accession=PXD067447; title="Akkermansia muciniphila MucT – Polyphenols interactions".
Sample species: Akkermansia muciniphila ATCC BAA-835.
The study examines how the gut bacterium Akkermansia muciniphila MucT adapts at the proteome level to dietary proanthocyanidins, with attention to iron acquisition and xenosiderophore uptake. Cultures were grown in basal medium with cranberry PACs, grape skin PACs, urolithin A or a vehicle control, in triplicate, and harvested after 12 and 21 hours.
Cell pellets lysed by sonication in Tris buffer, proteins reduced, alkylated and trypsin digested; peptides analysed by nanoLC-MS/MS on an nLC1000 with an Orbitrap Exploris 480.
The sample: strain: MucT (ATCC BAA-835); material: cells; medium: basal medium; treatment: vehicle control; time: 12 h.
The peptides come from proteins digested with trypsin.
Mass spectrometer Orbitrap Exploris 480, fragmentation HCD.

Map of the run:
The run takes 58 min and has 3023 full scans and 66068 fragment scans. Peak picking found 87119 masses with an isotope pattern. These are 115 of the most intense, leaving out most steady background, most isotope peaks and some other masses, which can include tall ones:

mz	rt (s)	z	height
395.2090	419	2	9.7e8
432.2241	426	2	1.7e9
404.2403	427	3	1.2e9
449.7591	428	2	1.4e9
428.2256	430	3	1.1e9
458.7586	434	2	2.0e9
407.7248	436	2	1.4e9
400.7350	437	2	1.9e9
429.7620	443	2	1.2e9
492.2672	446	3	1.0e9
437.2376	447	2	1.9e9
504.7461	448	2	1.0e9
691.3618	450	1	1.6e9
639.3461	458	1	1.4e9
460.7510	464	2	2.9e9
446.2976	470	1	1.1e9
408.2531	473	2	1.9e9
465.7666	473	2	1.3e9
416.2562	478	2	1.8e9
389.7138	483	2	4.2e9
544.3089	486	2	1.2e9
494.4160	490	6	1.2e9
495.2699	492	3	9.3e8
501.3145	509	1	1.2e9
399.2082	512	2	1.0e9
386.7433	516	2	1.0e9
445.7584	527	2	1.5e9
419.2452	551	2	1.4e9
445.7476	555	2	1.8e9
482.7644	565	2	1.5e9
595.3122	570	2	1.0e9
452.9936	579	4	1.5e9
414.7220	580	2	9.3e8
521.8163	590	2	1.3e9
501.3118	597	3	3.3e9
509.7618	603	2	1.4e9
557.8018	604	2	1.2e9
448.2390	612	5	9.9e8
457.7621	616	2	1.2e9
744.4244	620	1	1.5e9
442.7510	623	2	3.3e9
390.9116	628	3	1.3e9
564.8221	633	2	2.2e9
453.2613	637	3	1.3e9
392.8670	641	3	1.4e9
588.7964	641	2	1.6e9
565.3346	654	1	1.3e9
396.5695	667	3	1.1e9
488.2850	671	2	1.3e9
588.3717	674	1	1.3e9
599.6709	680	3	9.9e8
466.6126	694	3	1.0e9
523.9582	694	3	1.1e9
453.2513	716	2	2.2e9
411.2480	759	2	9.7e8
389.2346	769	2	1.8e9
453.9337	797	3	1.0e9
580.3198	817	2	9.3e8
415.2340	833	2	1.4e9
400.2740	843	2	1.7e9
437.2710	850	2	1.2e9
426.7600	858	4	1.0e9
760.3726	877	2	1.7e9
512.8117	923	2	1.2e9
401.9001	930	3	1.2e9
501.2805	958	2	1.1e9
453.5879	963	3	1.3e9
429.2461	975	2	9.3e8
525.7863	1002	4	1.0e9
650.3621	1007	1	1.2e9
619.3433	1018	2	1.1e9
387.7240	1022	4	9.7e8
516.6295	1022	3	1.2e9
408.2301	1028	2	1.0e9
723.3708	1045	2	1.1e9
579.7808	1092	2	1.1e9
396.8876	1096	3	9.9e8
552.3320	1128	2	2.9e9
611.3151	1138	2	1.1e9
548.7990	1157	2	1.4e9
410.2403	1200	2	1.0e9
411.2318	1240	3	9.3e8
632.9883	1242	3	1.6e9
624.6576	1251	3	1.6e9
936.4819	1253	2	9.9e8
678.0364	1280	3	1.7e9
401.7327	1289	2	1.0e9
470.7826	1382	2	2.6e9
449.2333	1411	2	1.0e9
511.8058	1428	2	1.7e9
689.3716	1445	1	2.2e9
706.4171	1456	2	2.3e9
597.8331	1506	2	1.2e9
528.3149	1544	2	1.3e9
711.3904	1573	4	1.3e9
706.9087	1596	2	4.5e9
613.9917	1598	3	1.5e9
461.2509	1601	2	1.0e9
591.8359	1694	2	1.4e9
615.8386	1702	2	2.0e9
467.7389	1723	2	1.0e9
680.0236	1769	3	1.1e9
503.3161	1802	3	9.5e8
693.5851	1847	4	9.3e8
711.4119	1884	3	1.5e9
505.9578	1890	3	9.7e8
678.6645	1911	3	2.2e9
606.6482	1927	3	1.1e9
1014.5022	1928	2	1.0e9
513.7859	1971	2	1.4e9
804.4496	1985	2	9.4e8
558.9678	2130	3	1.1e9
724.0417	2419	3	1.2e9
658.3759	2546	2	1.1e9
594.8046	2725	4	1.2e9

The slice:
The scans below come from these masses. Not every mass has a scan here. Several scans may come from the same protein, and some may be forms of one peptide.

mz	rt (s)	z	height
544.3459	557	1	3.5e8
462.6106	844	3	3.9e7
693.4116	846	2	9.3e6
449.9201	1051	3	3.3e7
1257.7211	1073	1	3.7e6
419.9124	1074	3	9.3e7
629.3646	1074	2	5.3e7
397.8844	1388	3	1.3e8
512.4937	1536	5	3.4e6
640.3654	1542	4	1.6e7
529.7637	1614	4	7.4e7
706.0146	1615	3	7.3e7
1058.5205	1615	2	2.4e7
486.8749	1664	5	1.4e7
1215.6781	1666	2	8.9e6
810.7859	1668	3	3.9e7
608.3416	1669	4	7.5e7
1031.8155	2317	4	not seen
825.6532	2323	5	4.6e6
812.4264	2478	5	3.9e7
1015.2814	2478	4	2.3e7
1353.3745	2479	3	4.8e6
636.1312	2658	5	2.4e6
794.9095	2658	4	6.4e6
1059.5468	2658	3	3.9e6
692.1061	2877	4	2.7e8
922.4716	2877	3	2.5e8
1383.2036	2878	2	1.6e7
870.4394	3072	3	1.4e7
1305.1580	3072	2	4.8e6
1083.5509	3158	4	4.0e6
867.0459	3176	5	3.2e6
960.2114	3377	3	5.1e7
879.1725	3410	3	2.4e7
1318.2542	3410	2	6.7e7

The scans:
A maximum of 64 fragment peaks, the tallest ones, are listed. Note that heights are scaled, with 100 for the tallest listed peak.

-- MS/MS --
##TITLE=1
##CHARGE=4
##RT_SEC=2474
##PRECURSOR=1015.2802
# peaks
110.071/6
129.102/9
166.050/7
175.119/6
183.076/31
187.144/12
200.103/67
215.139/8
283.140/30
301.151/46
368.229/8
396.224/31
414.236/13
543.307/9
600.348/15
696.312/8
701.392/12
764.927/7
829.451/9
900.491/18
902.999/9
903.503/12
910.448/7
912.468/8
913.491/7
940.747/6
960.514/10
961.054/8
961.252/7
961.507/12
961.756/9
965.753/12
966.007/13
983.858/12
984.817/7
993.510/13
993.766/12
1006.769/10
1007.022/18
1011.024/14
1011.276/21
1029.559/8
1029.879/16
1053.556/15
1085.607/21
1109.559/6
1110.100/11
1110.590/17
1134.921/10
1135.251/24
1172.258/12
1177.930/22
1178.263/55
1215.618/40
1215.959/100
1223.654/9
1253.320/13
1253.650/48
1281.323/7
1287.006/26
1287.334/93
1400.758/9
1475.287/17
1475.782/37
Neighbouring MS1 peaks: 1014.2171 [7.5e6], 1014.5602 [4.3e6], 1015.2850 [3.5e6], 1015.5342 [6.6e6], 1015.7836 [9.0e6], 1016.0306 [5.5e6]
Match: AQTIIENCVHPDYKNILWDYLKLSDGKAQTPQSIR
Probability correct: 99%
Peak identities:
mz,ion
110.071,imm(H)
175.119,y1+
183.076,b2-NH3+
187.144,internal TI-CO
200.103,b2+
215.139,internal TI
283.140,b3-H2O+
301.151,b3+
396.224,b4-H2O+
414.236,b4+
543.307,y10++
600.348,y5+
701.392,y6+
764.927,y14++
829.451,y7+
900.491,y8+
902.999,y16++
903.503,y16++ M+1
960.514,y17++
983.858,y25+++
1011.024,parent-NH3++++
1011.276,parent-NH3++++ M+1
1053.556,y18++
1085.607,y10+
1110.100,y19++
1134.921,y29+++
1135.251,y29+++ M+1
1177.930,y30+++
1178.263,y30+++ M+1
1215.618,y31+++
1215.959,y31+++ M+1
1223.654,y21++
1253.320,y32+++
1253.650,y32+++ M+1
1287.006,y33+++
1287.334,y33+++ M+1
1400.758,y13+
1475.287,y25++
1475.782,y25++ M+1

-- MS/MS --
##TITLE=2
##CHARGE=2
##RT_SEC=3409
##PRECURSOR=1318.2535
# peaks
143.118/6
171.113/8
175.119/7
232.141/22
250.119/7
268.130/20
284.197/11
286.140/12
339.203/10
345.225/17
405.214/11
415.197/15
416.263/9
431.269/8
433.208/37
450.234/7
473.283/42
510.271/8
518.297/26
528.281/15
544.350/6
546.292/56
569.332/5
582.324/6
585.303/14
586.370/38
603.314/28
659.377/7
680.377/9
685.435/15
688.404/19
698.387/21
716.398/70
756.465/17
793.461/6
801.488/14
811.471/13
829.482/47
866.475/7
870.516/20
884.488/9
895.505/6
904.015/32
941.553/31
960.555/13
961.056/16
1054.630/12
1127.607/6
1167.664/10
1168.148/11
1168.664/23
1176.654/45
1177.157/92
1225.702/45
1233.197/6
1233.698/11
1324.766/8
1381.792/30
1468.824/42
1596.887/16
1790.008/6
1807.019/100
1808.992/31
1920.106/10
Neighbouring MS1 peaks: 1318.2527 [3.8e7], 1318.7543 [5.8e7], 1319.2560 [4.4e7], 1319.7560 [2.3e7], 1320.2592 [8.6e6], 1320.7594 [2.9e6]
Match: GIIPSTFLPLQSGVGNIANAVLGALGR
Probability correct: 99%
Peak identities:
mz,ion
143.118,a2+
171.113,b2+
175.119,y1+
232.141,y2+
268.130,internal PST-H2O
284.197,b3+
286.140,internal PST
339.203,internal PLQ
345.225,y3+
416.263,y4+
433.208,internal PSTF
473.283,y5+
546.292,internal PSTFL
569.332,b6+
582.324,internal PLQSGV
586.370,y6+
685.435,y7+
688.404,a7+
698.387,b7-H2O+
716.398,b7+
801.488,a8+
811.471,b8-H2O+
829.482,b8+
870.516,y9+
895.505,y19-NH3++
904.015,y19++
941.553,y10+
960.555,y20++
961.056,y20++ M+1
1054.630,y11+
1168.148,y24-NH3++
1176.654,y24++
1177.157,y24++ M+1
1225.702,y13+
1233.197,y25++
1233.698,y25++ M+1
1324.766,y14+
1381.792,y15+
1468.824,y16+
1596.887,y17+
1790.008,y19-NH3+
1807.019,y19+
1920.106,y20+

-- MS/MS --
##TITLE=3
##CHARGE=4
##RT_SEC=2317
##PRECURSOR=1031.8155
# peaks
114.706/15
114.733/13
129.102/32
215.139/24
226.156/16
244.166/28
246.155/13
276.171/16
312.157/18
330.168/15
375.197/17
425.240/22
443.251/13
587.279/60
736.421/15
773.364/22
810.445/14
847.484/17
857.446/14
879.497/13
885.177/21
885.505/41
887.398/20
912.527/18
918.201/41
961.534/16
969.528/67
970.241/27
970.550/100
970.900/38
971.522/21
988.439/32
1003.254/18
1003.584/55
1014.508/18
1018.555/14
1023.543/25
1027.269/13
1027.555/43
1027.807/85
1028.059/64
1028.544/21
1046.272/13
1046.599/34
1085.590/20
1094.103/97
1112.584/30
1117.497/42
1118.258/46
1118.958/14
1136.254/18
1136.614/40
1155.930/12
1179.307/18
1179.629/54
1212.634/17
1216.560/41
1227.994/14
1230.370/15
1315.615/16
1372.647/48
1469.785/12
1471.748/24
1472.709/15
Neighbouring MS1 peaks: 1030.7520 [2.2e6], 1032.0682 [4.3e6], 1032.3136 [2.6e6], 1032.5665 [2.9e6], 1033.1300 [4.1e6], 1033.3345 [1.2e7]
Match: EISIFKPSDRIGKPYIQVDPKKIVGVVETNWPDEAR
Probability correct: 90%
Peak identities:
mz,ion
215.139,a2+
226.156,internal KP
246.155,y2+
276.171,internal FK
312.157,b3-H2O+
330.168,b3+
375.197,y3+
425.240,b4-H2O+
443.251,b4+
587.279,y5+
736.421,b13++
773.364,y6+
847.484,b22+++
885.177,b23+++
885.505,b23+++ M+1
887.398,y7+
918.201,b24+++
969.528,y17++
970.241,b26+++
988.439,y8+
1003.254,b27+++
1003.584,b27+++ M+1
1027.555,parent-NH3++++
1027.807,parent-NH3++++ M+1
1028.059,b18-NH3++
1046.272,b28+++
1046.599,b28+++ M+1
1085.590,b19-NH3++
1094.103,b19++
1117.497,y9+
1136.254,y30+++
1216.560,y10+
1227.994,y32+++
1315.615,y11+
1372.647,y12+

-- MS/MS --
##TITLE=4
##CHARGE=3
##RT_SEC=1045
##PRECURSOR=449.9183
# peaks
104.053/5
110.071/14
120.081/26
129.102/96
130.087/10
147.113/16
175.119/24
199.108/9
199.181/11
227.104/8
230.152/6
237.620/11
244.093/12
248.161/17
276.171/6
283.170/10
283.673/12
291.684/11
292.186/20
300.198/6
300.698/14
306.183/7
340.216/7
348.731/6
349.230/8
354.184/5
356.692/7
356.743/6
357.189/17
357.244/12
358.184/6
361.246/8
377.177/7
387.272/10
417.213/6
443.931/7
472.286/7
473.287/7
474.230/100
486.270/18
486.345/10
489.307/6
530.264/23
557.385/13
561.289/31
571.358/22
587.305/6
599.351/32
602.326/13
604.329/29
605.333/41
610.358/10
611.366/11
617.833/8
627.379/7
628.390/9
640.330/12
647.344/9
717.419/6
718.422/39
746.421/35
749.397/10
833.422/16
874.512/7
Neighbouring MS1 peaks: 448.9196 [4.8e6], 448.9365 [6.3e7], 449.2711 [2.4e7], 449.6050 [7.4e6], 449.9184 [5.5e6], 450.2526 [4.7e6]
Match: REISIFKPSDR
Probability correct: 99%
Peak identities:
mz,ion
120.081,imm(F)
175.119,y1+
237.620,y4++
377.177,y3+
474.230,y4+
486.270,b4+
571.358,a5+
599.351,b5+
602.326,y5+
718.422,a6+
746.421,b6+
749.397,y6+
874.512,b7+
Likely also present: KKEQLIDQLTK (3+, m/z 448.60): y1+ 147.113, y2+ 248.161, y3+ 361.246, y4+ 489.307, y5+ 604.329, b5+ 627.379, y6+ 717.419

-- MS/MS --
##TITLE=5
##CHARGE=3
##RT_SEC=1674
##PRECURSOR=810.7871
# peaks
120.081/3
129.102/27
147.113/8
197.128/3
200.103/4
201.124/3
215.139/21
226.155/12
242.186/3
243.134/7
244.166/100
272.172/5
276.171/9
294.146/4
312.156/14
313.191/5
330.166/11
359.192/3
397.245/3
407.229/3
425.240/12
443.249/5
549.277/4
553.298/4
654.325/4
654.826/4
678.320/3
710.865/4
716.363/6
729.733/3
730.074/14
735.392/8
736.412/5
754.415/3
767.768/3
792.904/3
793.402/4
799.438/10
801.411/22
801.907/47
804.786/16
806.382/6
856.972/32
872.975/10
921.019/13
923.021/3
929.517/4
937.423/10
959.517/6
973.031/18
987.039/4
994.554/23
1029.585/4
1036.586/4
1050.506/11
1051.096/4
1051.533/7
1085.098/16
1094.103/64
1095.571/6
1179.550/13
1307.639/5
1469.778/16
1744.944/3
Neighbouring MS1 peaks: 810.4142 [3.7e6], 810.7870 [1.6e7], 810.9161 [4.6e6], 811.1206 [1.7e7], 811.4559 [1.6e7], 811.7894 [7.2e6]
Relative to scan 3, this peptide measures about 1693.89 Da lighter. Recurring here: that scan's b3+, b4+, b13++ and b19++.
Match: EISIFKPSDRIGKPYIQVDPK
Probability correct: 99%
Peak identities:
mz,ion
120.081,imm(F)
129.102,y1-H2O+
147.113,y1+
201.124,internal IS
215.139,a2+
226.155,y2-H2O+
243.134,b2+
244.166,y2+
276.171,internal FK
312.156,b3-H2O+
330.166,b3+
359.192,y3+
425.240,b4-H2O+
443.249,b4+
716.363,internal PYIQVD
730.074,y19+++
736.412,b13++
767.768,y20+++
799.438,y14-H2O++
804.786,parent-H2O+++
856.972,y15++
921.019,y16++
923.021,b16++
959.517,y8+
987.039,b17++
994.554,y17++
1036.586,b18++
1051.096,y18++
1085.098,b19-H2O++
1094.103,b19++
Likely also present: QALKELMQEYNPR (2+, m/z 810.41): b2+ 200.103, y2+ 272.172, y4+ 549.277, y5+ 678.320, y6+ 806.382, y7+ 937.423, y8+ 1050.506, y9+ 1179.550, y10+ 1307.639

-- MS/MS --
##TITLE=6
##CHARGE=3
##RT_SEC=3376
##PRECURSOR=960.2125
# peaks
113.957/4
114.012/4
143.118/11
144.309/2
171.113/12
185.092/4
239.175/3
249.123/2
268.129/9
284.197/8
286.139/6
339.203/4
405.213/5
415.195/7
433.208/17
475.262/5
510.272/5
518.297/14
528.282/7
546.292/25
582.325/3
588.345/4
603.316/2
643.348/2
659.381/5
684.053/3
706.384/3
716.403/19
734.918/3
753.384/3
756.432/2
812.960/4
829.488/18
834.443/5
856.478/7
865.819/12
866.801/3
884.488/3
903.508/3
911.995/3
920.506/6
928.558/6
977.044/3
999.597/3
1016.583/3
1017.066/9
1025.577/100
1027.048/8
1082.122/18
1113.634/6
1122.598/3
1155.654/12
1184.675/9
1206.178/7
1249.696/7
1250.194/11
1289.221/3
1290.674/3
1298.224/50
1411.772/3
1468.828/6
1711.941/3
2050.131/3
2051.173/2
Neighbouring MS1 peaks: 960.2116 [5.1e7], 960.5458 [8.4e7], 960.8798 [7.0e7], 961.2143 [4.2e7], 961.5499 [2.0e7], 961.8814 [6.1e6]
Against scan 2, this peptide measures about 243.12 Da heavier. Shared peaks include scan 2's b2+, b3+, b7+ and b8+. Shifted by that mass: scan 2's y2+ to 475.262 (y4+ here), y3+ to 588.345 (y5+ here), y4+ to 659.381 (y6+ here), y7+ to 928.558 (y9+ here), y9+ to 1113.634 (y11+ here).
Match: GIIPSTFLPLQSGVGNIANAVLGALGRDK
Probability correct: 99%
Peak identities:
mz,ion
143.118,a2+
171.113,b2+
185.092,internal PS
249.123,internal TF
268.129,internal PST-H2O
284.197,b3+
286.139,internal PST
339.203,internal PLQ
433.208,internal PSTF
475.262,y4+
546.292,internal PSTFL
582.325,internal PLQSGV
588.345,y5+
643.348,internal PSTFLP
659.381,y6+
716.403,b7+
734.918,y15++
812.960,y17++
829.488,b8+
856.478,y18++
865.819,y26+++
903.508,y27+++
911.995,y19-NH3++
920.506,y19++
928.558,y9+
977.044,y20++
999.597,y10+
1016.583,y21-H2O++
1017.066,y21-NH3++
1025.577,y21++
1082.122,y22++
1113.634,y11+
1155.654,y23++
1184.675,y12+
1206.178,y24++
1249.696,y25++
1250.194,y25++ M+1
1289.221,y26-H2O++
1298.224,y26++
1468.828,y15+
1711.941,y18+
2050.131,b21+

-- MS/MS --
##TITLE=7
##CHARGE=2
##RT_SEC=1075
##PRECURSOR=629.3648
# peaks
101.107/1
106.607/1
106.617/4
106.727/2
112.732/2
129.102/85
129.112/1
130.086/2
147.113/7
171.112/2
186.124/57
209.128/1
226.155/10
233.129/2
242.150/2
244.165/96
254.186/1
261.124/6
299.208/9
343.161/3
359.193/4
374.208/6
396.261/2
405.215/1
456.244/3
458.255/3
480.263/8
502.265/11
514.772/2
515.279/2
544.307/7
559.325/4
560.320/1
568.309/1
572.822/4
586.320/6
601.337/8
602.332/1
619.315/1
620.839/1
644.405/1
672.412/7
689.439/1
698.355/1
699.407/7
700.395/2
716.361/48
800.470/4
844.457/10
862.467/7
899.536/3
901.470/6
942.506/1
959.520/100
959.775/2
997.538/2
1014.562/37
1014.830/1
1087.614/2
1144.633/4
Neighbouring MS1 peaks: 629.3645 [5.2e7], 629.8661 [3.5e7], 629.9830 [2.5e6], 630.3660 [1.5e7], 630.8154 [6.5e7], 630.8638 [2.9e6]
Against scan 5, this peptide measures about 1172.62 Da lighter. Recurring here: that scan's y1+, y2+, y3+ and y8+.
Match: IGKPYIQVDPK
Probability correct: 99%
Peak identities:
mz,ion
101.107,imm(K)
129.102,y1-H2O+
130.086,y1-NH3+
147.113,y1+
171.112,b2+
186.124,internal GK
226.155,y2-H2O+
233.129,internal PY-CO
242.150,internal IQ
244.165,y2+
261.124,internal PY
299.208,b3+
343.161,internal QVD
359.193,y3+
374.208,internal PYI
396.261,b4+
405.215,internal YIQ
456.244,internal IQVD
480.263,y8++
502.265,internal PYIQ
544.307,y9++
559.325,b5+
568.309,y5-H2O+
572.822,y10++
586.320,y5+
601.337,internal PYIQV
672.412,b6+
699.407,y6+
716.361,internal PYIQVD
800.470,b7+
844.457,y7-H2O+
862.467,y7+
899.536,b8+
959.520,y8+
997.538,b9-NH3+
1014.562,b9+
1087.614,y9+
1144.633,y10+

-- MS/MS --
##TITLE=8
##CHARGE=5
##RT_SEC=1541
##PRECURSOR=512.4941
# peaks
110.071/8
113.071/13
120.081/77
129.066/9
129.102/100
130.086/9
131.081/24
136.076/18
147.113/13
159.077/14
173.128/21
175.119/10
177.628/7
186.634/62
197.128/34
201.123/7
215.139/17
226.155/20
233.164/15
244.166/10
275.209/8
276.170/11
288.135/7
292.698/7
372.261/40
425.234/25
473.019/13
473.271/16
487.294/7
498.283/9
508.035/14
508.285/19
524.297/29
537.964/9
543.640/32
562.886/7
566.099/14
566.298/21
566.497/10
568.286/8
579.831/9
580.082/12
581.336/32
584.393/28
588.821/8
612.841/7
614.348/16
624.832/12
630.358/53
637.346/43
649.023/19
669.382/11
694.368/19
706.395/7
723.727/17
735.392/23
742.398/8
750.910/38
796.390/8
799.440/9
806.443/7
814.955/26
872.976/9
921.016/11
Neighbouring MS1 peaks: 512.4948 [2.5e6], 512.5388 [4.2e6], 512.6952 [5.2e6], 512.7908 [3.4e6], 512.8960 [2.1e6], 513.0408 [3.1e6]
Compared with scan 5, this peptide measures about 128.09 Da heavier. Shared peaks include scan 5's y1+. Moved by the same mass, divided by the ion's charge: scan 5's y2+ to 372.261 (y3+ here), y15++ to 921.016 (y16++ here).
Match: EISIFKPSDRIGKPYIQVDPKK
Probability correct: 60%
Peak identities:
mz,ion
120.081,imm(F)
129.102,y1-H2O+
130.086,y1-NH3+
136.076,imm(Y)
147.113,y1+
186.634,y3++
215.139,a2+
275.209,y2+
372.261,y3+
614.348,y16+++
921.016,y16++

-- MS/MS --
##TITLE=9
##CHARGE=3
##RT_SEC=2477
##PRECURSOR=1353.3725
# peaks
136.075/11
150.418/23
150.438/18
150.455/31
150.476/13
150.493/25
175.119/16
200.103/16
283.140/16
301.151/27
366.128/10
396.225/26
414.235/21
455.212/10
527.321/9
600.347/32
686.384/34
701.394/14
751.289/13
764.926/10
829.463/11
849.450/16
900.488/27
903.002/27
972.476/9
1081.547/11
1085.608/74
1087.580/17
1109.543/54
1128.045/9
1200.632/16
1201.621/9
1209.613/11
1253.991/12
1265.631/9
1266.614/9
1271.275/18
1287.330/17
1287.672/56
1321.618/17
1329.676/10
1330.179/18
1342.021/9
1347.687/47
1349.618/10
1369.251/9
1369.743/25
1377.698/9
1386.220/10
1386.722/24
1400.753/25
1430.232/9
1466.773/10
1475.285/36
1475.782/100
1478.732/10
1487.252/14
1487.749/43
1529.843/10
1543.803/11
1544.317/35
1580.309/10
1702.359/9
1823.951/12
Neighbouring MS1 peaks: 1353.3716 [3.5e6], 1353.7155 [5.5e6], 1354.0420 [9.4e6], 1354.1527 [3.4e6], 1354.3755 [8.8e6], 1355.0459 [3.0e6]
Same neutral mass as scan 1, at another charge and at about the same time. Shared peaks include that scan's y6+, y7+, y8+, y10+, y13+, y14++, y16++ and y25++.
Match: AQTIIENCVHPDYKNILWDYLKLSDGKAQTPQSIR
Probability correct: 99%
Peak identities:
mz,ion
136.075,imm(Y)
175.119,y1+
200.103,b2+
283.140,b3-H2O+
301.151,b3+
396.225,b4-H2O+
414.235,b4+
527.321,b5+
600.347,y5+
701.394,y6+
764.926,y14++
829.463,y7+
900.488,y8+
903.002,y16++
972.476,b9+
1081.547,a10+
1085.608,y10+
1109.543,b10+
1200.632,y11+
1265.631,b21++
1287.672,y12+
1321.618,b12+
1329.676,b22++
1330.179,b22++ M+1
1347.687,parent-NH3+++
1369.251,y23++
1369.743,y23++ M+1
1377.698,b23-NH3++
1386.220,b23++
1386.722,b23++ M+1
1400.753,y13+
1466.773,y25-NH3++
1475.285,y25++
1475.782,y25++ M+1
1478.732,b25-NH3++
1487.252,b25++
1487.749,b25++ M+1
1543.803,y26++
1544.317,y26++ M+1

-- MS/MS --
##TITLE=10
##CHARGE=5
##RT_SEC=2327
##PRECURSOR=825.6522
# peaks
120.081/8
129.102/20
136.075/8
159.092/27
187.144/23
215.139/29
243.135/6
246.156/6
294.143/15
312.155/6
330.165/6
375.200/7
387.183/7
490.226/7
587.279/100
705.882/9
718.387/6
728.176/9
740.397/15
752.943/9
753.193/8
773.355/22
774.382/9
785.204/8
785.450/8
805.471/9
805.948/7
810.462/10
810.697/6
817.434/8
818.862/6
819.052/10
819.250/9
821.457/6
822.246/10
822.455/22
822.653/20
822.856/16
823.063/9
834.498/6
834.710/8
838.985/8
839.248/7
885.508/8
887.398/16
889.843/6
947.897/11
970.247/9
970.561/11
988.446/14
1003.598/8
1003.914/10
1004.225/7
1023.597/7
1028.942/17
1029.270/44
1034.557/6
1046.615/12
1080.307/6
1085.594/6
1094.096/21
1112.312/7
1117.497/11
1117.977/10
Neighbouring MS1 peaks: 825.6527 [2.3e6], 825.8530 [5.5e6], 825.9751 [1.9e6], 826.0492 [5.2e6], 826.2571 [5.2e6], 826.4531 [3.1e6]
Same neutral mass as scan 3, at another charge and at about the same time. The peaks in common include that scan's b19++, y2+, y3+, y5+, y6+, y7+, y8+ and y9+.
Match: EISIFKPSDRIGKPYIQVDPKKIVGVVETNWPDEAR
Probability correct: 90%
Peak identities:
mz,ion
120.081,imm(F)
136.075,imm(Y)
159.092,imm(W)
215.139,a2+
243.135,b2+
246.156,y2+
294.143,y5++
312.155,b3-H2O+
330.165,b3+
375.200,y3+
387.183,y6++
490.226,y4+
587.279,y5+
773.355,y6+
822.246,parent-NH3^5
887.398,y7+
988.446,y8+
1085.594,b19-NH3++
1094.096,b19++
1117.497,y9+
1117.977,b30+++

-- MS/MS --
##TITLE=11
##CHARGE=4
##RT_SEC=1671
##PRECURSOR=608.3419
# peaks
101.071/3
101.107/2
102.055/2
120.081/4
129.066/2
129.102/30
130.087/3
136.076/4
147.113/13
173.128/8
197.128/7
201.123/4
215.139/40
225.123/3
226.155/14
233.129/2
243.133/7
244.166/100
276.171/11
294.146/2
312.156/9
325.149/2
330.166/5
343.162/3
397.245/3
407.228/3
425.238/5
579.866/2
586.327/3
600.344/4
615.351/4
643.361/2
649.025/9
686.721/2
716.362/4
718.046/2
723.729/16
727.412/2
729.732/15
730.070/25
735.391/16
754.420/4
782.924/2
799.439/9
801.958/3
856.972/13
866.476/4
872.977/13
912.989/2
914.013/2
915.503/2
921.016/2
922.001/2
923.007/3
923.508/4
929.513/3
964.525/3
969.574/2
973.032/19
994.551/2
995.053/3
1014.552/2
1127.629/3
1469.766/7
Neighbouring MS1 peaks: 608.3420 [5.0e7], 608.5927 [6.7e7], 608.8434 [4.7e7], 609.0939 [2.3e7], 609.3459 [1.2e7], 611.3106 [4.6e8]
Same neutral mass as scan 5, at another charge and at about the same time. The peaks in common include scan 5's b2+, b3+, y1+, y2+, y15++, y16++, y17++ and y19+++.
Match: EISIFKPSDRIGKPYIQVDPK
Probability correct: 90%
Peak identities:
mz,ion
101.071,imm(Q)
101.107,imm(K)
102.055,a1+
120.081,imm(F)
129.102,y1-H2O+
130.087,y1-NH3+
136.076,imm(Y)
147.113,y1+
173.128,internal IS-CO
201.123,internal IS
215.139,a2+
225.123,b2-H2O+
226.155,y2-H2O+
243.133,b2+
244.166,y2+
276.171,internal FK
312.156,b3-H2O+
330.166,b3+
343.162,internal QVD
425.238,b4-H2O+
716.362,internal PYIQVD
727.412,b13-H2O++
729.732,b19+++
730.070,y19+++
799.439,y14-H2O++
856.972,y15++
866.476,b15++
914.013,b16-H2O++
921.016,y16++
994.551,y17++
995.053,y17++ M+1

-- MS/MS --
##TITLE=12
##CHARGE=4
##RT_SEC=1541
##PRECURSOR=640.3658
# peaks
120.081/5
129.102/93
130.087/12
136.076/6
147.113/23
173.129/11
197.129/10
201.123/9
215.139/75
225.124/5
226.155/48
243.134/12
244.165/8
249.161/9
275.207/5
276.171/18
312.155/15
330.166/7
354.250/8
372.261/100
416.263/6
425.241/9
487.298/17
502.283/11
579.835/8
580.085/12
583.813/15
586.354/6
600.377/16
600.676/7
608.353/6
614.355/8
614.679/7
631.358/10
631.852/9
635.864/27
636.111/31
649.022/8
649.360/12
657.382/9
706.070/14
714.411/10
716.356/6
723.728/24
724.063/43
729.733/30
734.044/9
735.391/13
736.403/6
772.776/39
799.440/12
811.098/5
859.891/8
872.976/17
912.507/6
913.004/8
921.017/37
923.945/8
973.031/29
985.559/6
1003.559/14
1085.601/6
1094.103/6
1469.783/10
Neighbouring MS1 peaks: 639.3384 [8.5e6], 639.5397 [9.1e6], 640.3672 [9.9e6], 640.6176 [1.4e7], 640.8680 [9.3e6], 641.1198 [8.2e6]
Relative to scan 5, the neutral mass is about 128.09 Da heavier. Recurring here: that scan's b2+, b3+, b19++ and y1+. Moved by the same mass, divided by the ion's charge: that scan's y2+ to 372.261 (y3+ here), y15++ to 921.017 (y16++ here), y19+++ to 772.776 (y20+++ here).
Match: EISIFKPSDRIGKPYIQVDPKK
Probability correct: 99%
Peak identities:
mz,ion
120.081,imm(F)
129.102,y1-H2O+
130.087,y1-NH3+
136.076,imm(Y)
147.113,y1+
173.129,internal IS-CO
201.123,internal IS
215.139,a2+
225.124,b2-H2O+
226.155,internal KP
243.134,b2+
275.207,y2+
276.171,internal FK
312.155,b3-H2O+
330.166,b3+
354.250,y3-H2O+
372.261,y3+
425.241,b4-H2O+
579.835,y20++++
580.085,y20++++ M+1
586.354,y5+
608.353,y10++
614.355,y16+++
635.864,parent-H2O++++
636.111,parent-NH3++++
706.070,y18+++
714.411,y6+
729.733,b19+++
772.776,y20+++
912.507,y16-NH3++
913.004,y16-NH3++ M+1
921.017,y16++
1094.103,b19++

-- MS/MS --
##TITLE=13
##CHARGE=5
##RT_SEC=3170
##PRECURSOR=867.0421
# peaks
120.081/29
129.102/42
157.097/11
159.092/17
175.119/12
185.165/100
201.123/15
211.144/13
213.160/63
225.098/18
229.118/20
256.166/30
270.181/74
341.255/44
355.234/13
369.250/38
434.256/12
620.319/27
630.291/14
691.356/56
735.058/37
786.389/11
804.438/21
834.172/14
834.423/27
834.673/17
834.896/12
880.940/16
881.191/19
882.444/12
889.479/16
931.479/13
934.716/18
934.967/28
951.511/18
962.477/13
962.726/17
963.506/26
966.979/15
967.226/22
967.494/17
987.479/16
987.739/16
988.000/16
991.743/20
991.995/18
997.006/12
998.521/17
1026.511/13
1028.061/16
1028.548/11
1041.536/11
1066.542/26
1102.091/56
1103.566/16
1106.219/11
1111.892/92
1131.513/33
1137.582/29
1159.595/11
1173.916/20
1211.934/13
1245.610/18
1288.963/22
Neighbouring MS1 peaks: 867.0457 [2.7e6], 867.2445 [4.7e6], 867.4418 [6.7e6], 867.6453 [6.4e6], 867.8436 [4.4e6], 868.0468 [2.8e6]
Match: IVGVVETNWPDEARSFAAADPLTDKIGQNVADFLAADMKR
Probability correct: 90%
Peak identities:
mz,ion
120.081,imm(F)
129.102,internal VG-CO
157.097,internal VG
159.092,imm(W)
175.119,y1+
185.165,a2+
201.123,internal VE-CO
211.144,internal PL
213.160,b2+
229.118,internal VE
256.166,internal VGV
270.181,b3+
341.255,a4+
355.234,internal VGVV
369.250,b4+
434.256,y3+
620.319,y5+
691.356,y6+
735.058,y20+++
804.438,y7+
951.511,y8+
988.000,y18-H2O++
997.006,y18++
998.521,b9+
1066.542,y9+
1102.091,y20++
1111.892,y31+++
1137.582,y10+
1159.595,y21++
1173.916,y32+++
1211.934,y33+++
1245.610,y34+++

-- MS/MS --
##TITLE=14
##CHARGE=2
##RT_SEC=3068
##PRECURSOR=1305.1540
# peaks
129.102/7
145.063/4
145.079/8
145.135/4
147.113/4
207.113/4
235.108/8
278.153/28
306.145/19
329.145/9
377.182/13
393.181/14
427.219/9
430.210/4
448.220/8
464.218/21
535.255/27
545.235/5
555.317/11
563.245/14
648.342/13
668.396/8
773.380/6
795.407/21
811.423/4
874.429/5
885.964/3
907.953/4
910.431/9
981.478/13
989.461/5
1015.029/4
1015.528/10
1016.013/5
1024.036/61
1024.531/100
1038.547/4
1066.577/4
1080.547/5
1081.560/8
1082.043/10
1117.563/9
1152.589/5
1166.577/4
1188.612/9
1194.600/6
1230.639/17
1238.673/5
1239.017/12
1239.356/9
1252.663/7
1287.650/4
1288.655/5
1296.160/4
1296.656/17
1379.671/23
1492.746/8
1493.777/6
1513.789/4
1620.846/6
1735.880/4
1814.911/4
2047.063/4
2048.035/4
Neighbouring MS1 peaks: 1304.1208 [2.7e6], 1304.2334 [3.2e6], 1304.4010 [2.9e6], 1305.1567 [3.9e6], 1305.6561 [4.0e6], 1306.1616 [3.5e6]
Match: SFAAADPLTDKIGQNVADFLAADMK
Probability correct: 99%
Peak identities:
mz,ion
129.102,y1-H2O+
147.113,y1+
207.113,a2+
235.108,b2+
278.153,y2+
306.145,b3+
329.145,internal AAAD
377.182,b4+
393.181,y3+
427.219,internal DPLT
430.210,b5-H2O+
448.220,b5+
464.218,y4+
535.255,y5+
545.235,b6-H2O+
555.317,internal PLTDK
563.245,b6+
648.342,y6+
668.396,internal PLTDKI
773.380,b8+
795.407,y7+
874.429,b9+
907.953,b18++
910.431,y8+
981.478,y9+
989.461,b10+
1015.029,y19-H2O++
1015.528,y19-NH3++
1024.036,y19++
1024.531,y19++ M+1
1080.547,y10+
1081.560,y20++
1117.563,b11+
1152.589,y22++
1166.577,b23++
1194.600,y11+
1230.639,b12+
1287.650,b13+
1288.655,b13+ M+1
1296.160,parent-H2O++
1296.656,parent-NH3++
1379.671,y13+
1492.746,y14+
1620.846,y15+
1735.880,y16+
1814.911,b18+
2047.063,y19+

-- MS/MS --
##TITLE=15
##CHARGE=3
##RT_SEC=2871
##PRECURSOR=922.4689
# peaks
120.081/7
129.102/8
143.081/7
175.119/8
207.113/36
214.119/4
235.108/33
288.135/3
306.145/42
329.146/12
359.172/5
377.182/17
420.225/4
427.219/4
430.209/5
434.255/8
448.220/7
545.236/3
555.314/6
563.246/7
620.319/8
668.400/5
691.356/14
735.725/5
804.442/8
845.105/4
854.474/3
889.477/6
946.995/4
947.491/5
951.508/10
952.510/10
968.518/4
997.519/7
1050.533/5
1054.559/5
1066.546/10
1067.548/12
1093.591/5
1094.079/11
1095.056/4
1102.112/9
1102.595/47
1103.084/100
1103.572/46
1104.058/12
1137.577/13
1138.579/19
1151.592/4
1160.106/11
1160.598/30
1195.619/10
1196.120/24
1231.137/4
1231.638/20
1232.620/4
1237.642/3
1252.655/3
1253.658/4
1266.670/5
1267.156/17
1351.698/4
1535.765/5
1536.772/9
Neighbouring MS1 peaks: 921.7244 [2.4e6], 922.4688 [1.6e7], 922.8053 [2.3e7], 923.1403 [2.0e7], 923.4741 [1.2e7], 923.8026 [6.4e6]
Against scan 14, this peptide measures about 156.09 Da heavier. Shared peaks include scan 14's b2+, b3+, b4+, b5+ and b6+. Moved by the same mass: that scan's y2+ to 434.255 (y3+ here), y4+ to 620.319 (y5+ here), y5+ to 691.356 (y6+ here), y6+ to 804.442 (y7+ here), y7+ to 951.508 (y8+ here).
Match: SFAAADPLTDKIGQNVADFLAADMKR
Probability correct: 99%
Peak identities:
mz,ion
120.081,imm(F)
175.119,y1+
207.113,a2+
214.119,internal AAA
235.108,b2+
288.135,b3-H2O+
306.145,b3+
329.146,internal AAAD
359.172,b4-H2O+
377.182,b4+
420.225,a5+
427.219,internal DPLT
430.209,b5-H2O+
434.255,y3+
448.220,b5+
545.236,b6-H2O+
555.314,internal PLTDK
563.246,b6+
620.319,y5+
668.400,internal PLTDKI
691.356,y6+
804.442,y7+
951.508,y8+
952.510,y8+ M+1
1066.546,y9+
1067.548,y9+ M+1
1137.577,y10+
1138.579,y10+ M+1
1535.765,y14+

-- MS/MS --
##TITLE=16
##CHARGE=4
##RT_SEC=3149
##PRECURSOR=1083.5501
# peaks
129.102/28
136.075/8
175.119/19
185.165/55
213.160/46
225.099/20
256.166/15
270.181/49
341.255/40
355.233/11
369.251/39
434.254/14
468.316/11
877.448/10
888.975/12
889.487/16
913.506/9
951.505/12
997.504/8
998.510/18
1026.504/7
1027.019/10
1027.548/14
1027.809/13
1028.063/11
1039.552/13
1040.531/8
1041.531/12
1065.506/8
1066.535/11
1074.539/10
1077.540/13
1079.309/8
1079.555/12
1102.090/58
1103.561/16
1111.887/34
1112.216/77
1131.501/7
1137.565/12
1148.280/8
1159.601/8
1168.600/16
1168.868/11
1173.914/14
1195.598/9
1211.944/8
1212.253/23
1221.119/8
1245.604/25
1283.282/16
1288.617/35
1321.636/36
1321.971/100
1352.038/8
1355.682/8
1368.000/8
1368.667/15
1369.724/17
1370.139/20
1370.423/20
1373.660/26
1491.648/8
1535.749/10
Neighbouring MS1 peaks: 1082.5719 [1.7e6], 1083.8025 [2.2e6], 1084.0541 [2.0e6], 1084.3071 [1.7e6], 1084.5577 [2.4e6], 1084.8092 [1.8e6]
The same neutral mass as scan 13, in a different charge state and at about the same time. Recurring here: that scan's y9+, y10+, y20++, y21++, y31+++, y32+++, y33+++ and y34+++.
Match: IVGVVETNWPDEARSFAAADPLTDKIGQNVADFLAADMKR
Probability correct: 90%
Peak identities:
mz,ion
175.119,y1+
185.165,a2+
213.160,b2+
256.166,internal VGV
270.181,b3+
341.255,a4+
355.233,internal VGVV
369.251,b4+
434.254,y3+
468.316,b5+
888.975,y16++
951.505,y8+
998.510,b19-H2O++
1066.535,y9+
1079.309,parent-NH3++++
1079.555,y30+++
1102.090,y20++
1111.887,y31+++
1112.216,y31+++ M+1
1137.565,y10+
1159.601,y21++
1173.914,y32+++
1211.944,y33+++
1245.604,y34+++
1288.617,y35+++
1321.636,y36+++
1321.971,y36+++ M+1
1373.660,y38+++
1535.749,y14+

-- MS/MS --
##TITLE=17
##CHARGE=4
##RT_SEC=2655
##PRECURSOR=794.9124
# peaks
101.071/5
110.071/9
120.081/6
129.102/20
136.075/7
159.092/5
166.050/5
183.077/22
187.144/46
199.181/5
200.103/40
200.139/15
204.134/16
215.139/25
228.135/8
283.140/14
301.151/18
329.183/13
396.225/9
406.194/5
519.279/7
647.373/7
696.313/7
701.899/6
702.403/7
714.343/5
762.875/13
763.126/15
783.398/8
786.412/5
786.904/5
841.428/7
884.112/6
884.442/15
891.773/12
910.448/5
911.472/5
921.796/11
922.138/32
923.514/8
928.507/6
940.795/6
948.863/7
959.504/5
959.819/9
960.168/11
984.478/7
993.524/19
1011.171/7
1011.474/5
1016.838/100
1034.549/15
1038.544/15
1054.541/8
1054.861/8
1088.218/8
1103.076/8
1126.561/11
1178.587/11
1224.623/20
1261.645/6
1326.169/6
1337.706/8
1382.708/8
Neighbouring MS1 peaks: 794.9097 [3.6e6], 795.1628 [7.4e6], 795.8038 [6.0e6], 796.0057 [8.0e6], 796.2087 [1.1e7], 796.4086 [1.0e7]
Relative to scan 1, this peptide measures about 881.47 Da lighter. The peaks in common include scan 1's b2+ and b3+. Moved by the same mass, divided by the ion's charge: that scan's y10+ to 204.134 (y2+ here), y13+ to 519.279 (y5+ here), y25++ to 1034.549 (y17++ here), y30+++ to 884.112 (y22+++ here), y31+++ to 921.796 (y23+++ here).
Match: AQTIIENCVHPDYKNILWDYLKLSDGK
Probability correct: 99%
Peak identities:
mz,ion
101.071,imm(Q)
110.071,imm(H)
129.102,y1-H2O+
136.075,imm(Y)
159.092,imm(W)
183.077,b2-NH3+
200.103,b2+
204.134,y2+
283.140,b3-H2O+
301.151,b3+
396.225,b4-H2O+
406.194,y4+
519.279,y5+
647.373,y6+
884.112,y22+++
884.442,y22+++ M+1
921.796,y23+++
922.138,y23+++ M+1
923.514,y8+
928.507,y15++
959.504,y24+++
1034.549,y17++
1038.544,y9+
1103.076,y18++
1224.623,y10+
1337.706,y11+

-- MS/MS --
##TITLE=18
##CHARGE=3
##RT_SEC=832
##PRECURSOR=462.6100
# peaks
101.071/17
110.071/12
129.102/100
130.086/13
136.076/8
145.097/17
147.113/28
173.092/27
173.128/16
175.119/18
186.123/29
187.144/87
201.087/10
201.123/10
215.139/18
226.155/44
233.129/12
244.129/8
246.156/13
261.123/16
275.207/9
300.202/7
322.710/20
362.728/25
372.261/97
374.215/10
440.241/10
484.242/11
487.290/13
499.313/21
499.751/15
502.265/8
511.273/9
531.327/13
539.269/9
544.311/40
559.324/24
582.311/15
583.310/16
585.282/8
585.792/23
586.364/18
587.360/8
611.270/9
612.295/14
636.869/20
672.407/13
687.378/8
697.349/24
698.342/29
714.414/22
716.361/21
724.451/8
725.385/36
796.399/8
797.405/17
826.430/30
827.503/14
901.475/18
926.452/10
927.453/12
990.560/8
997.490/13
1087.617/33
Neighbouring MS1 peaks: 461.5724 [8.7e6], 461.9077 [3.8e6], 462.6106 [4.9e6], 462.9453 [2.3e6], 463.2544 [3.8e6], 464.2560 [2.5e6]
Compared with scan 7, this peptide measures about 128.09 Da heavier. Shared peaks include that scan's b5+, b6+ and y1+. Shifted by that mass: that scan's y2+ to 372.261 (y3+ here), y3+ to 487.290 (y4+ here), y5+ to 714.414 (y6+ here), y6+ to 827.503 (y7+ here), y7+ to 990.560 (y8+ here).
Match: IGKPYIQVDPKK
Probability correct: 99%
Peak identities:
mz,ion
101.071,imm(Q)
129.102,y1-H2O+
130.086,y1-NH3+
136.076,imm(Y)
147.113,y1+
275.207,y2+
372.261,y3+
487.290,y4+
502.265,internal PYIQ
531.327,a5+
544.311,y9++
559.324,b5+
636.869,y11++
672.407,b6+
714.414,y6+
716.361,internal PYIQVD
827.503,y7+
990.560,y8+
1087.617,y9+
Likely also present: VTLQSSYK (2+, m/z 463.25): b2+ 201.123, y4+ 484.242, y5+ 612.295, y6+ 725.385, y7+ 826.430

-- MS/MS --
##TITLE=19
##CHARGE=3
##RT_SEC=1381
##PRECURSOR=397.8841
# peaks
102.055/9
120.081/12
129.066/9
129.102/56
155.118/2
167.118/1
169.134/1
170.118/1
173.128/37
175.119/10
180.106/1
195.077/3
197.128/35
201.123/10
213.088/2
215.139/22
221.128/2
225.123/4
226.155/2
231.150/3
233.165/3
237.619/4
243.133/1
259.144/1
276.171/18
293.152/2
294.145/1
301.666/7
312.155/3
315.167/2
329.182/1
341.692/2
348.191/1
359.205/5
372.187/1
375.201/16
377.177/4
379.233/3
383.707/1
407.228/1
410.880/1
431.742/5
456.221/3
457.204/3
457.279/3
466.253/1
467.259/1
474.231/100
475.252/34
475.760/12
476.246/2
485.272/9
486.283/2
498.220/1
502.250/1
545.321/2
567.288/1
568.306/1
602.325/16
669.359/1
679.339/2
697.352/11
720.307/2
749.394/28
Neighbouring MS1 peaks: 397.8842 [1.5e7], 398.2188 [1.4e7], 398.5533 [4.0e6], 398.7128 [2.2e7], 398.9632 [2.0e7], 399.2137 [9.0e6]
Against scan 4, this peptide measures about 156.10 Da lighter. The peaks in common include scan 4's y1+, y3+, y4+, y4++, y5+ and y6+.
Match: EISIFKPSDR
Probability correct: 99%
Peak identities:
mz,ion
102.055,a1+
120.081,imm(F)
173.128,internal IS-CO
175.119,y1+
201.123,internal IS
215.139,a2+
225.123,b2-H2O+
226.155,internal KP
237.619,y4++
243.133,b2+
276.171,internal FK
293.152,y5-NH3++
301.666,y5++
312.155,b3-H2O+
348.191,internal SIF
375.201,y6++
377.177,y3+
431.742,y7++
456.221,y4-H2O+
457.204,y4-NH3+
466.253,y8-H2O++
474.231,y4+
602.325,y5+
749.394,y6+

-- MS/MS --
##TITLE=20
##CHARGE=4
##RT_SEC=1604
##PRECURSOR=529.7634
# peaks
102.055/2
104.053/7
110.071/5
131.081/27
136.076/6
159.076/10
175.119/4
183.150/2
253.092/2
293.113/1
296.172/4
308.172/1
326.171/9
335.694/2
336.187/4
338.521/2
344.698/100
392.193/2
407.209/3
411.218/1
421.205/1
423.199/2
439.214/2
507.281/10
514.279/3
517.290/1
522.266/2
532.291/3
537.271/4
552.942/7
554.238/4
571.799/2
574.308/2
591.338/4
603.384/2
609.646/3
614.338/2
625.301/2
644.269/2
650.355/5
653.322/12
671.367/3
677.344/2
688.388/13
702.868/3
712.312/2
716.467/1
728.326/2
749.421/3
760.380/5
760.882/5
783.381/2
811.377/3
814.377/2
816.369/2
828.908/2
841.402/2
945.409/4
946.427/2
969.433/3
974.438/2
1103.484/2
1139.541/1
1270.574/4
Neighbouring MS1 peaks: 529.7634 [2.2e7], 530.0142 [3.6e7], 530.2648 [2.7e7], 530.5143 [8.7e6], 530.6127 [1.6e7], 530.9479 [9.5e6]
Match: SAMGLHDVYEPLDPPYRR
Probability correct: 99%
Peak identities:
mz,ion
102.055,imm(E)
104.053,imm(M)
110.071,imm(H)
131.081,a2+
136.076,imm(Y)
159.076,b2+
175.119,y1+
253.092,internal HD
293.113,internal YE
296.172,y4++
308.172,internal GLH
326.171,internal PLD
336.187,y5-NH3++
338.521,y8+++
344.698,y5++
423.199,internal GLHD
439.214,internal MGLH
507.281,y8++
514.279,internal PPYR
552.942,y13+++
571.799,y9++
574.308,y4-NH3+
591.338,y4+
609.646,y15+++
671.367,y5-NH3+
688.388,y5+
702.868,y11++
712.312,b7+
760.380,y12++
760.882,y12++ M+1
783.381,a8+
811.377,b8+
828.908,y13++
974.438,b9+
1103.484,b10+

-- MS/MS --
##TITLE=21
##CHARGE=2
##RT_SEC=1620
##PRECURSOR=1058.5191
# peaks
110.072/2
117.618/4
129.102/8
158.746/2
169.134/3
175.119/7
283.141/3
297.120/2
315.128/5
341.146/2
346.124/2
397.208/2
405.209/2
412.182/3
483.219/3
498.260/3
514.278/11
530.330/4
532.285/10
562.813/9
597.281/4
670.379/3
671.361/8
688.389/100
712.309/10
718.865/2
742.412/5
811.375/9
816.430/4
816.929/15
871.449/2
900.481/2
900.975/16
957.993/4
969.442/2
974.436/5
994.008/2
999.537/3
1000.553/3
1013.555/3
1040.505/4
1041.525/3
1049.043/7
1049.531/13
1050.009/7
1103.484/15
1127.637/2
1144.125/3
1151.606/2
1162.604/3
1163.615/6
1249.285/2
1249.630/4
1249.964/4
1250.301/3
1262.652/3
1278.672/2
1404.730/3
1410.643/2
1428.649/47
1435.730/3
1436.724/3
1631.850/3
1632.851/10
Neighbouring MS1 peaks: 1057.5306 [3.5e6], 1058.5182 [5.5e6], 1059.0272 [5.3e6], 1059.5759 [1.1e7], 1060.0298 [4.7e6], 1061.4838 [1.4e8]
Same neutral mass as scan 20, at another charge and at about the same time. Recurring here: scan 20's b7+, b8+, b9+, b10+, y1+ and y5+.
Match: SAMGLHDVYEPLDPPYRR
Probability correct: 90%
Peak identities:
mz,ion
110.072,imm(H)
175.119,y1+
514.278,internal PPYR
597.281,b6+
671.361,y5-NH3+
688.389,y5+
712.309,b7+
811.375,b8+
974.436,b9+
1013.555,y8+
1050.009,parent-NH3++
1103.484,b10+
1404.730,y11+
1410.643,b13-H2O+
1428.649,b13+

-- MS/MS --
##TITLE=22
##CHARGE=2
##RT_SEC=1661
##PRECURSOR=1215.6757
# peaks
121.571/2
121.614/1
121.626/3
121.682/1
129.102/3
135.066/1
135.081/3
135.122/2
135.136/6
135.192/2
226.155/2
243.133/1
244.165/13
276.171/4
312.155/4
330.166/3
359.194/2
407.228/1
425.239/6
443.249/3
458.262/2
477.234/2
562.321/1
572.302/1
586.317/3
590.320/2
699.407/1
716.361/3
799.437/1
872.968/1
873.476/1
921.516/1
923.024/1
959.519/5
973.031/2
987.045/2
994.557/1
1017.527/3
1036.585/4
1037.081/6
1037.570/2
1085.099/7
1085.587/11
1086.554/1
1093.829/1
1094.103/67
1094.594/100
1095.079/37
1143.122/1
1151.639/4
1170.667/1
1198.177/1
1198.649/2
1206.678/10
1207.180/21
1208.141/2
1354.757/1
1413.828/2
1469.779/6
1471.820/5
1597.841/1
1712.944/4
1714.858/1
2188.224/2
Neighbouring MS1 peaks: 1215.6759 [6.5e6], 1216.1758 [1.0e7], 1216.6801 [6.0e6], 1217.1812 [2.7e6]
Same neutral mass as scan 11, in a different charge state and at about the same time. The peaks in common include scan 11's b2+, b3+, y2+ and y17++.
Match: EISIFKPSDRIGKPYIQVDPK
Probability correct: 99%
Peak identities:
mz,ion
129.102,y1-H2O+
226.155,y2-H2O+
243.133,b2+
244.165,y2+
276.171,internal FK
312.155,b3-H2O+
330.166,b3+
359.194,y3+
425.239,b4-H2O+
443.249,b4+
458.262,y4+
562.321,a5+
572.302,b5-H2O+
586.317,y5+
590.320,b5+
699.407,y6+
716.361,internal PYIQVD
799.437,y14-H2O++
923.024,b16++
959.519,y8+
987.045,b17++
994.557,y17++
1017.527,b9+
1036.585,b18++
1037.081,b18++ M+1
1085.099,b19-H2O++
1085.587,b19-NH3++
1094.103,b19++
1094.594,y19++
1206.678,parent-H2O++
1207.180,parent-NH3++
1413.828,y12+
1471.820,b13+
1712.944,y15+
2188.224,y19+

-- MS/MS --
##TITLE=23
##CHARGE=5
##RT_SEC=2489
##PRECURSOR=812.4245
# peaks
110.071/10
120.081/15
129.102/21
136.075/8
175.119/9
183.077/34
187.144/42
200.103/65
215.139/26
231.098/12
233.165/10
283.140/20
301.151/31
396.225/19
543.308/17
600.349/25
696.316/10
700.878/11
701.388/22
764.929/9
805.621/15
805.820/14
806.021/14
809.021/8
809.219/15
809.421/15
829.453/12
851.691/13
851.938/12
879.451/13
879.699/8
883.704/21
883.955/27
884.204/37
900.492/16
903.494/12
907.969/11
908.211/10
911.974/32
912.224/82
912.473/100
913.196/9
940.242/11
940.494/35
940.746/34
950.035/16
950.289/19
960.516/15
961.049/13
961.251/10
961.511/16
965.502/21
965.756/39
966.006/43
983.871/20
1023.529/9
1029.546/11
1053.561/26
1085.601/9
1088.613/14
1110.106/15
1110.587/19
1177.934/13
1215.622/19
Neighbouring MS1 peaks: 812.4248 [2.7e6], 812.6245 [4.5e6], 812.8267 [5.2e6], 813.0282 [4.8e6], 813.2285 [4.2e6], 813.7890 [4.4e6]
Same neutral mass as scan 1, at another charge and at about the same time. Recurring here: scan 1's y10++, y14++, y17++, y18++, y19++, y25+++, y30+++ and y31+++.
Match: AQTIIENCVHPDYKNILWDYLKLSDGKAQTPQSIR
Probability correct: 99%
Peak identities:
mz,ion
110.071,imm(H)
136.075,imm(Y)
175.119,y1+
183.077,b2-NH3+
200.103,b2+
283.140,b3-H2O+
301.151,b3+
396.225,b4-H2O+
543.308,y10++
600.349,y5+
700.878,y13++
701.388,y6+
764.929,y14++
809.021,parent-NH3^5
809.219,parent-NH3^5 M+1
809.421,parent-NH3^5 M+2
829.453,y7+
900.492,y8+
960.516,y17++
983.871,y25+++
1029.546,y26+++
1053.561,y18++
1085.601,y10+
1110.106,y19++
1177.934,y30+++
1215.622,y31+++

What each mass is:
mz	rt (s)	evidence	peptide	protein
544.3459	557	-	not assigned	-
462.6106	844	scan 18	IGKPYIQVDPKK	Succinate CoA transferase (B2UMA1)
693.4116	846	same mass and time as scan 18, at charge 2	IGKPYIQVDPKK	Succinate CoA transferase (B2UMA1)
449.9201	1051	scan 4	REISIFKPSDR	Succinate CoA transferase (B2UMA1)
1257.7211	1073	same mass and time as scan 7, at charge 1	IGKPYIQVDPK	Succinate CoA transferase (B2UMA1)
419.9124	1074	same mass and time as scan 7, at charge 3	IGKPYIQVDPK	Succinate CoA transferase (B2UMA1)
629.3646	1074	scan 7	IGKPYIQVDPK	Succinate CoA transferase (B2UMA1)
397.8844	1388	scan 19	EISIFKPSDR	Succinate CoA transferase (B2UMA1)
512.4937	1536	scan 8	EISIFKPSDRIGKPYIQVDPKK (uncertain)	Succinate CoA transferase (B2UMA1), if the peptide is right
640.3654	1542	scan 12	EISIFKPSDRIGKPYIQVDPKK	Succinate CoA transferase (B2UMA1)
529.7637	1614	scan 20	SAMGLHDVYEPLDPPYRR	Succinate CoA transferase (B2UMA1)
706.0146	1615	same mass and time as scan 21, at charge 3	SAMGLHDVYEPLDPPYRR	Succinate CoA transferase (B2UMA1)
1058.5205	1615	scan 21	SAMGLHDVYEPLDPPYRR	Succinate CoA transferase (B2UMA1)
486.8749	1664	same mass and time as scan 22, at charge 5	EISIFKPSDRIGKPYIQVDPK	Succinate CoA transferase (B2UMA1)
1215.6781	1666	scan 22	EISIFKPSDRIGKPYIQVDPK	Succinate CoA transferase (B2UMA1)
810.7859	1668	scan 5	EISIFKPSDRIGKPYIQVDPK	Succinate CoA transferase (B2UMA1)
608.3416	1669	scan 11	EISIFKPSDRIGKPYIQVDPK	Succinate CoA transferase (B2UMA1)
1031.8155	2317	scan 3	EISIFKPSDRIGKPYIQVDPKKIVGVVETNWPDEAR	Succinate CoA transferase (B2UMA1)
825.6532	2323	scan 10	EISIFKPSDRIGKPYIQVDPKKIVGVVETNWPDEAR	Succinate CoA transferase (B2UMA1)
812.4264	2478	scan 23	AQTIIENCVHPDYKNILWDYLKLSDGKAQTPQSIR	Succinate CoA transferase (B2UMA1)
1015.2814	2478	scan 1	AQTIIENCVHPDYKNILWDYLKLSDGKAQTPQSIR	Succinate CoA transferase (B2UMA1)
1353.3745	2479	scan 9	AQTIIENCVHPDYKNILWDYLKLSDGKAQTPQSIR	Succinate CoA transferase (B2UMA1)
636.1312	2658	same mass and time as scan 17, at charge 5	AQTIIENCVHPDYKNILWDYLKLSDGK	Succinate CoA transferase (B2UMA1)
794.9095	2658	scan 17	AQTIIENCVHPDYKNILWDYLKLSDGK	Succinate CoA transferase (B2UMA1)
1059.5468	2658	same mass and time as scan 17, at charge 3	AQTIIENCVHPDYKNILWDYLKLSDGK	Succinate CoA transferase (B2UMA1)
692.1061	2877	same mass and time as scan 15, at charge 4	SFAAADPLTDKIGQNVADFLAADMKR	Succinate CoA transferase (B2UMA1)
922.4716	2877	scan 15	SFAAADPLTDKIGQNVADFLAADMKR	Succinate CoA transferase (B2UMA1)
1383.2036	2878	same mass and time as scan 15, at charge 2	SFAAADPLTDKIGQNVADFLAADMKR	Succinate CoA transferase (B2UMA1)
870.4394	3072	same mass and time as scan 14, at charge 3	SFAAADPLTDKIGQNVADFLAADMK	Succinate CoA transferase (B2UMA1)
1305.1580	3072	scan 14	SFAAADPLTDKIGQNVADFLAADMK	Succinate CoA transferase (B2UMA1)
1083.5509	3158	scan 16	IVGVVETNWPDEARSFAAADPLTDKIGQNVADFLAADMKR	Succinate CoA transferase (B2UMA1)
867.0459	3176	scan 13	IVGVVETNWPDEARSFAAADPLTDKIGQNVADFLAADMKR	Succinate CoA transferase (B2UMA1)
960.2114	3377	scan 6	GIIPSTFLPLQSGVGNIANAVLGALGRDK	Succinate CoA transferase (B2UMA1)
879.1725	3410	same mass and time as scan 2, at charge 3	GIIPSTFLPLQSGVGNIANAVLGALGR	Succinate CoA transferase (B2UMA1)
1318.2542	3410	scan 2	GIIPSTFLPLQSGVGNIANAVLGALGR	Succinate CoA transferase (B2UMA1)

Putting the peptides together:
- Scans 1, 2, 3, 4, 5, 6, 7, 9, 10, 11, 12, 13, 14, 15, 16, 17, 18, 19, 20, 21, 22 and 23: 15 peptides of Succinate CoA transferase (Amuc_0206, B2UMA1). These scans cover residues 166-274 and 440-474 of its 498 residues. Scan 8 may belong here too.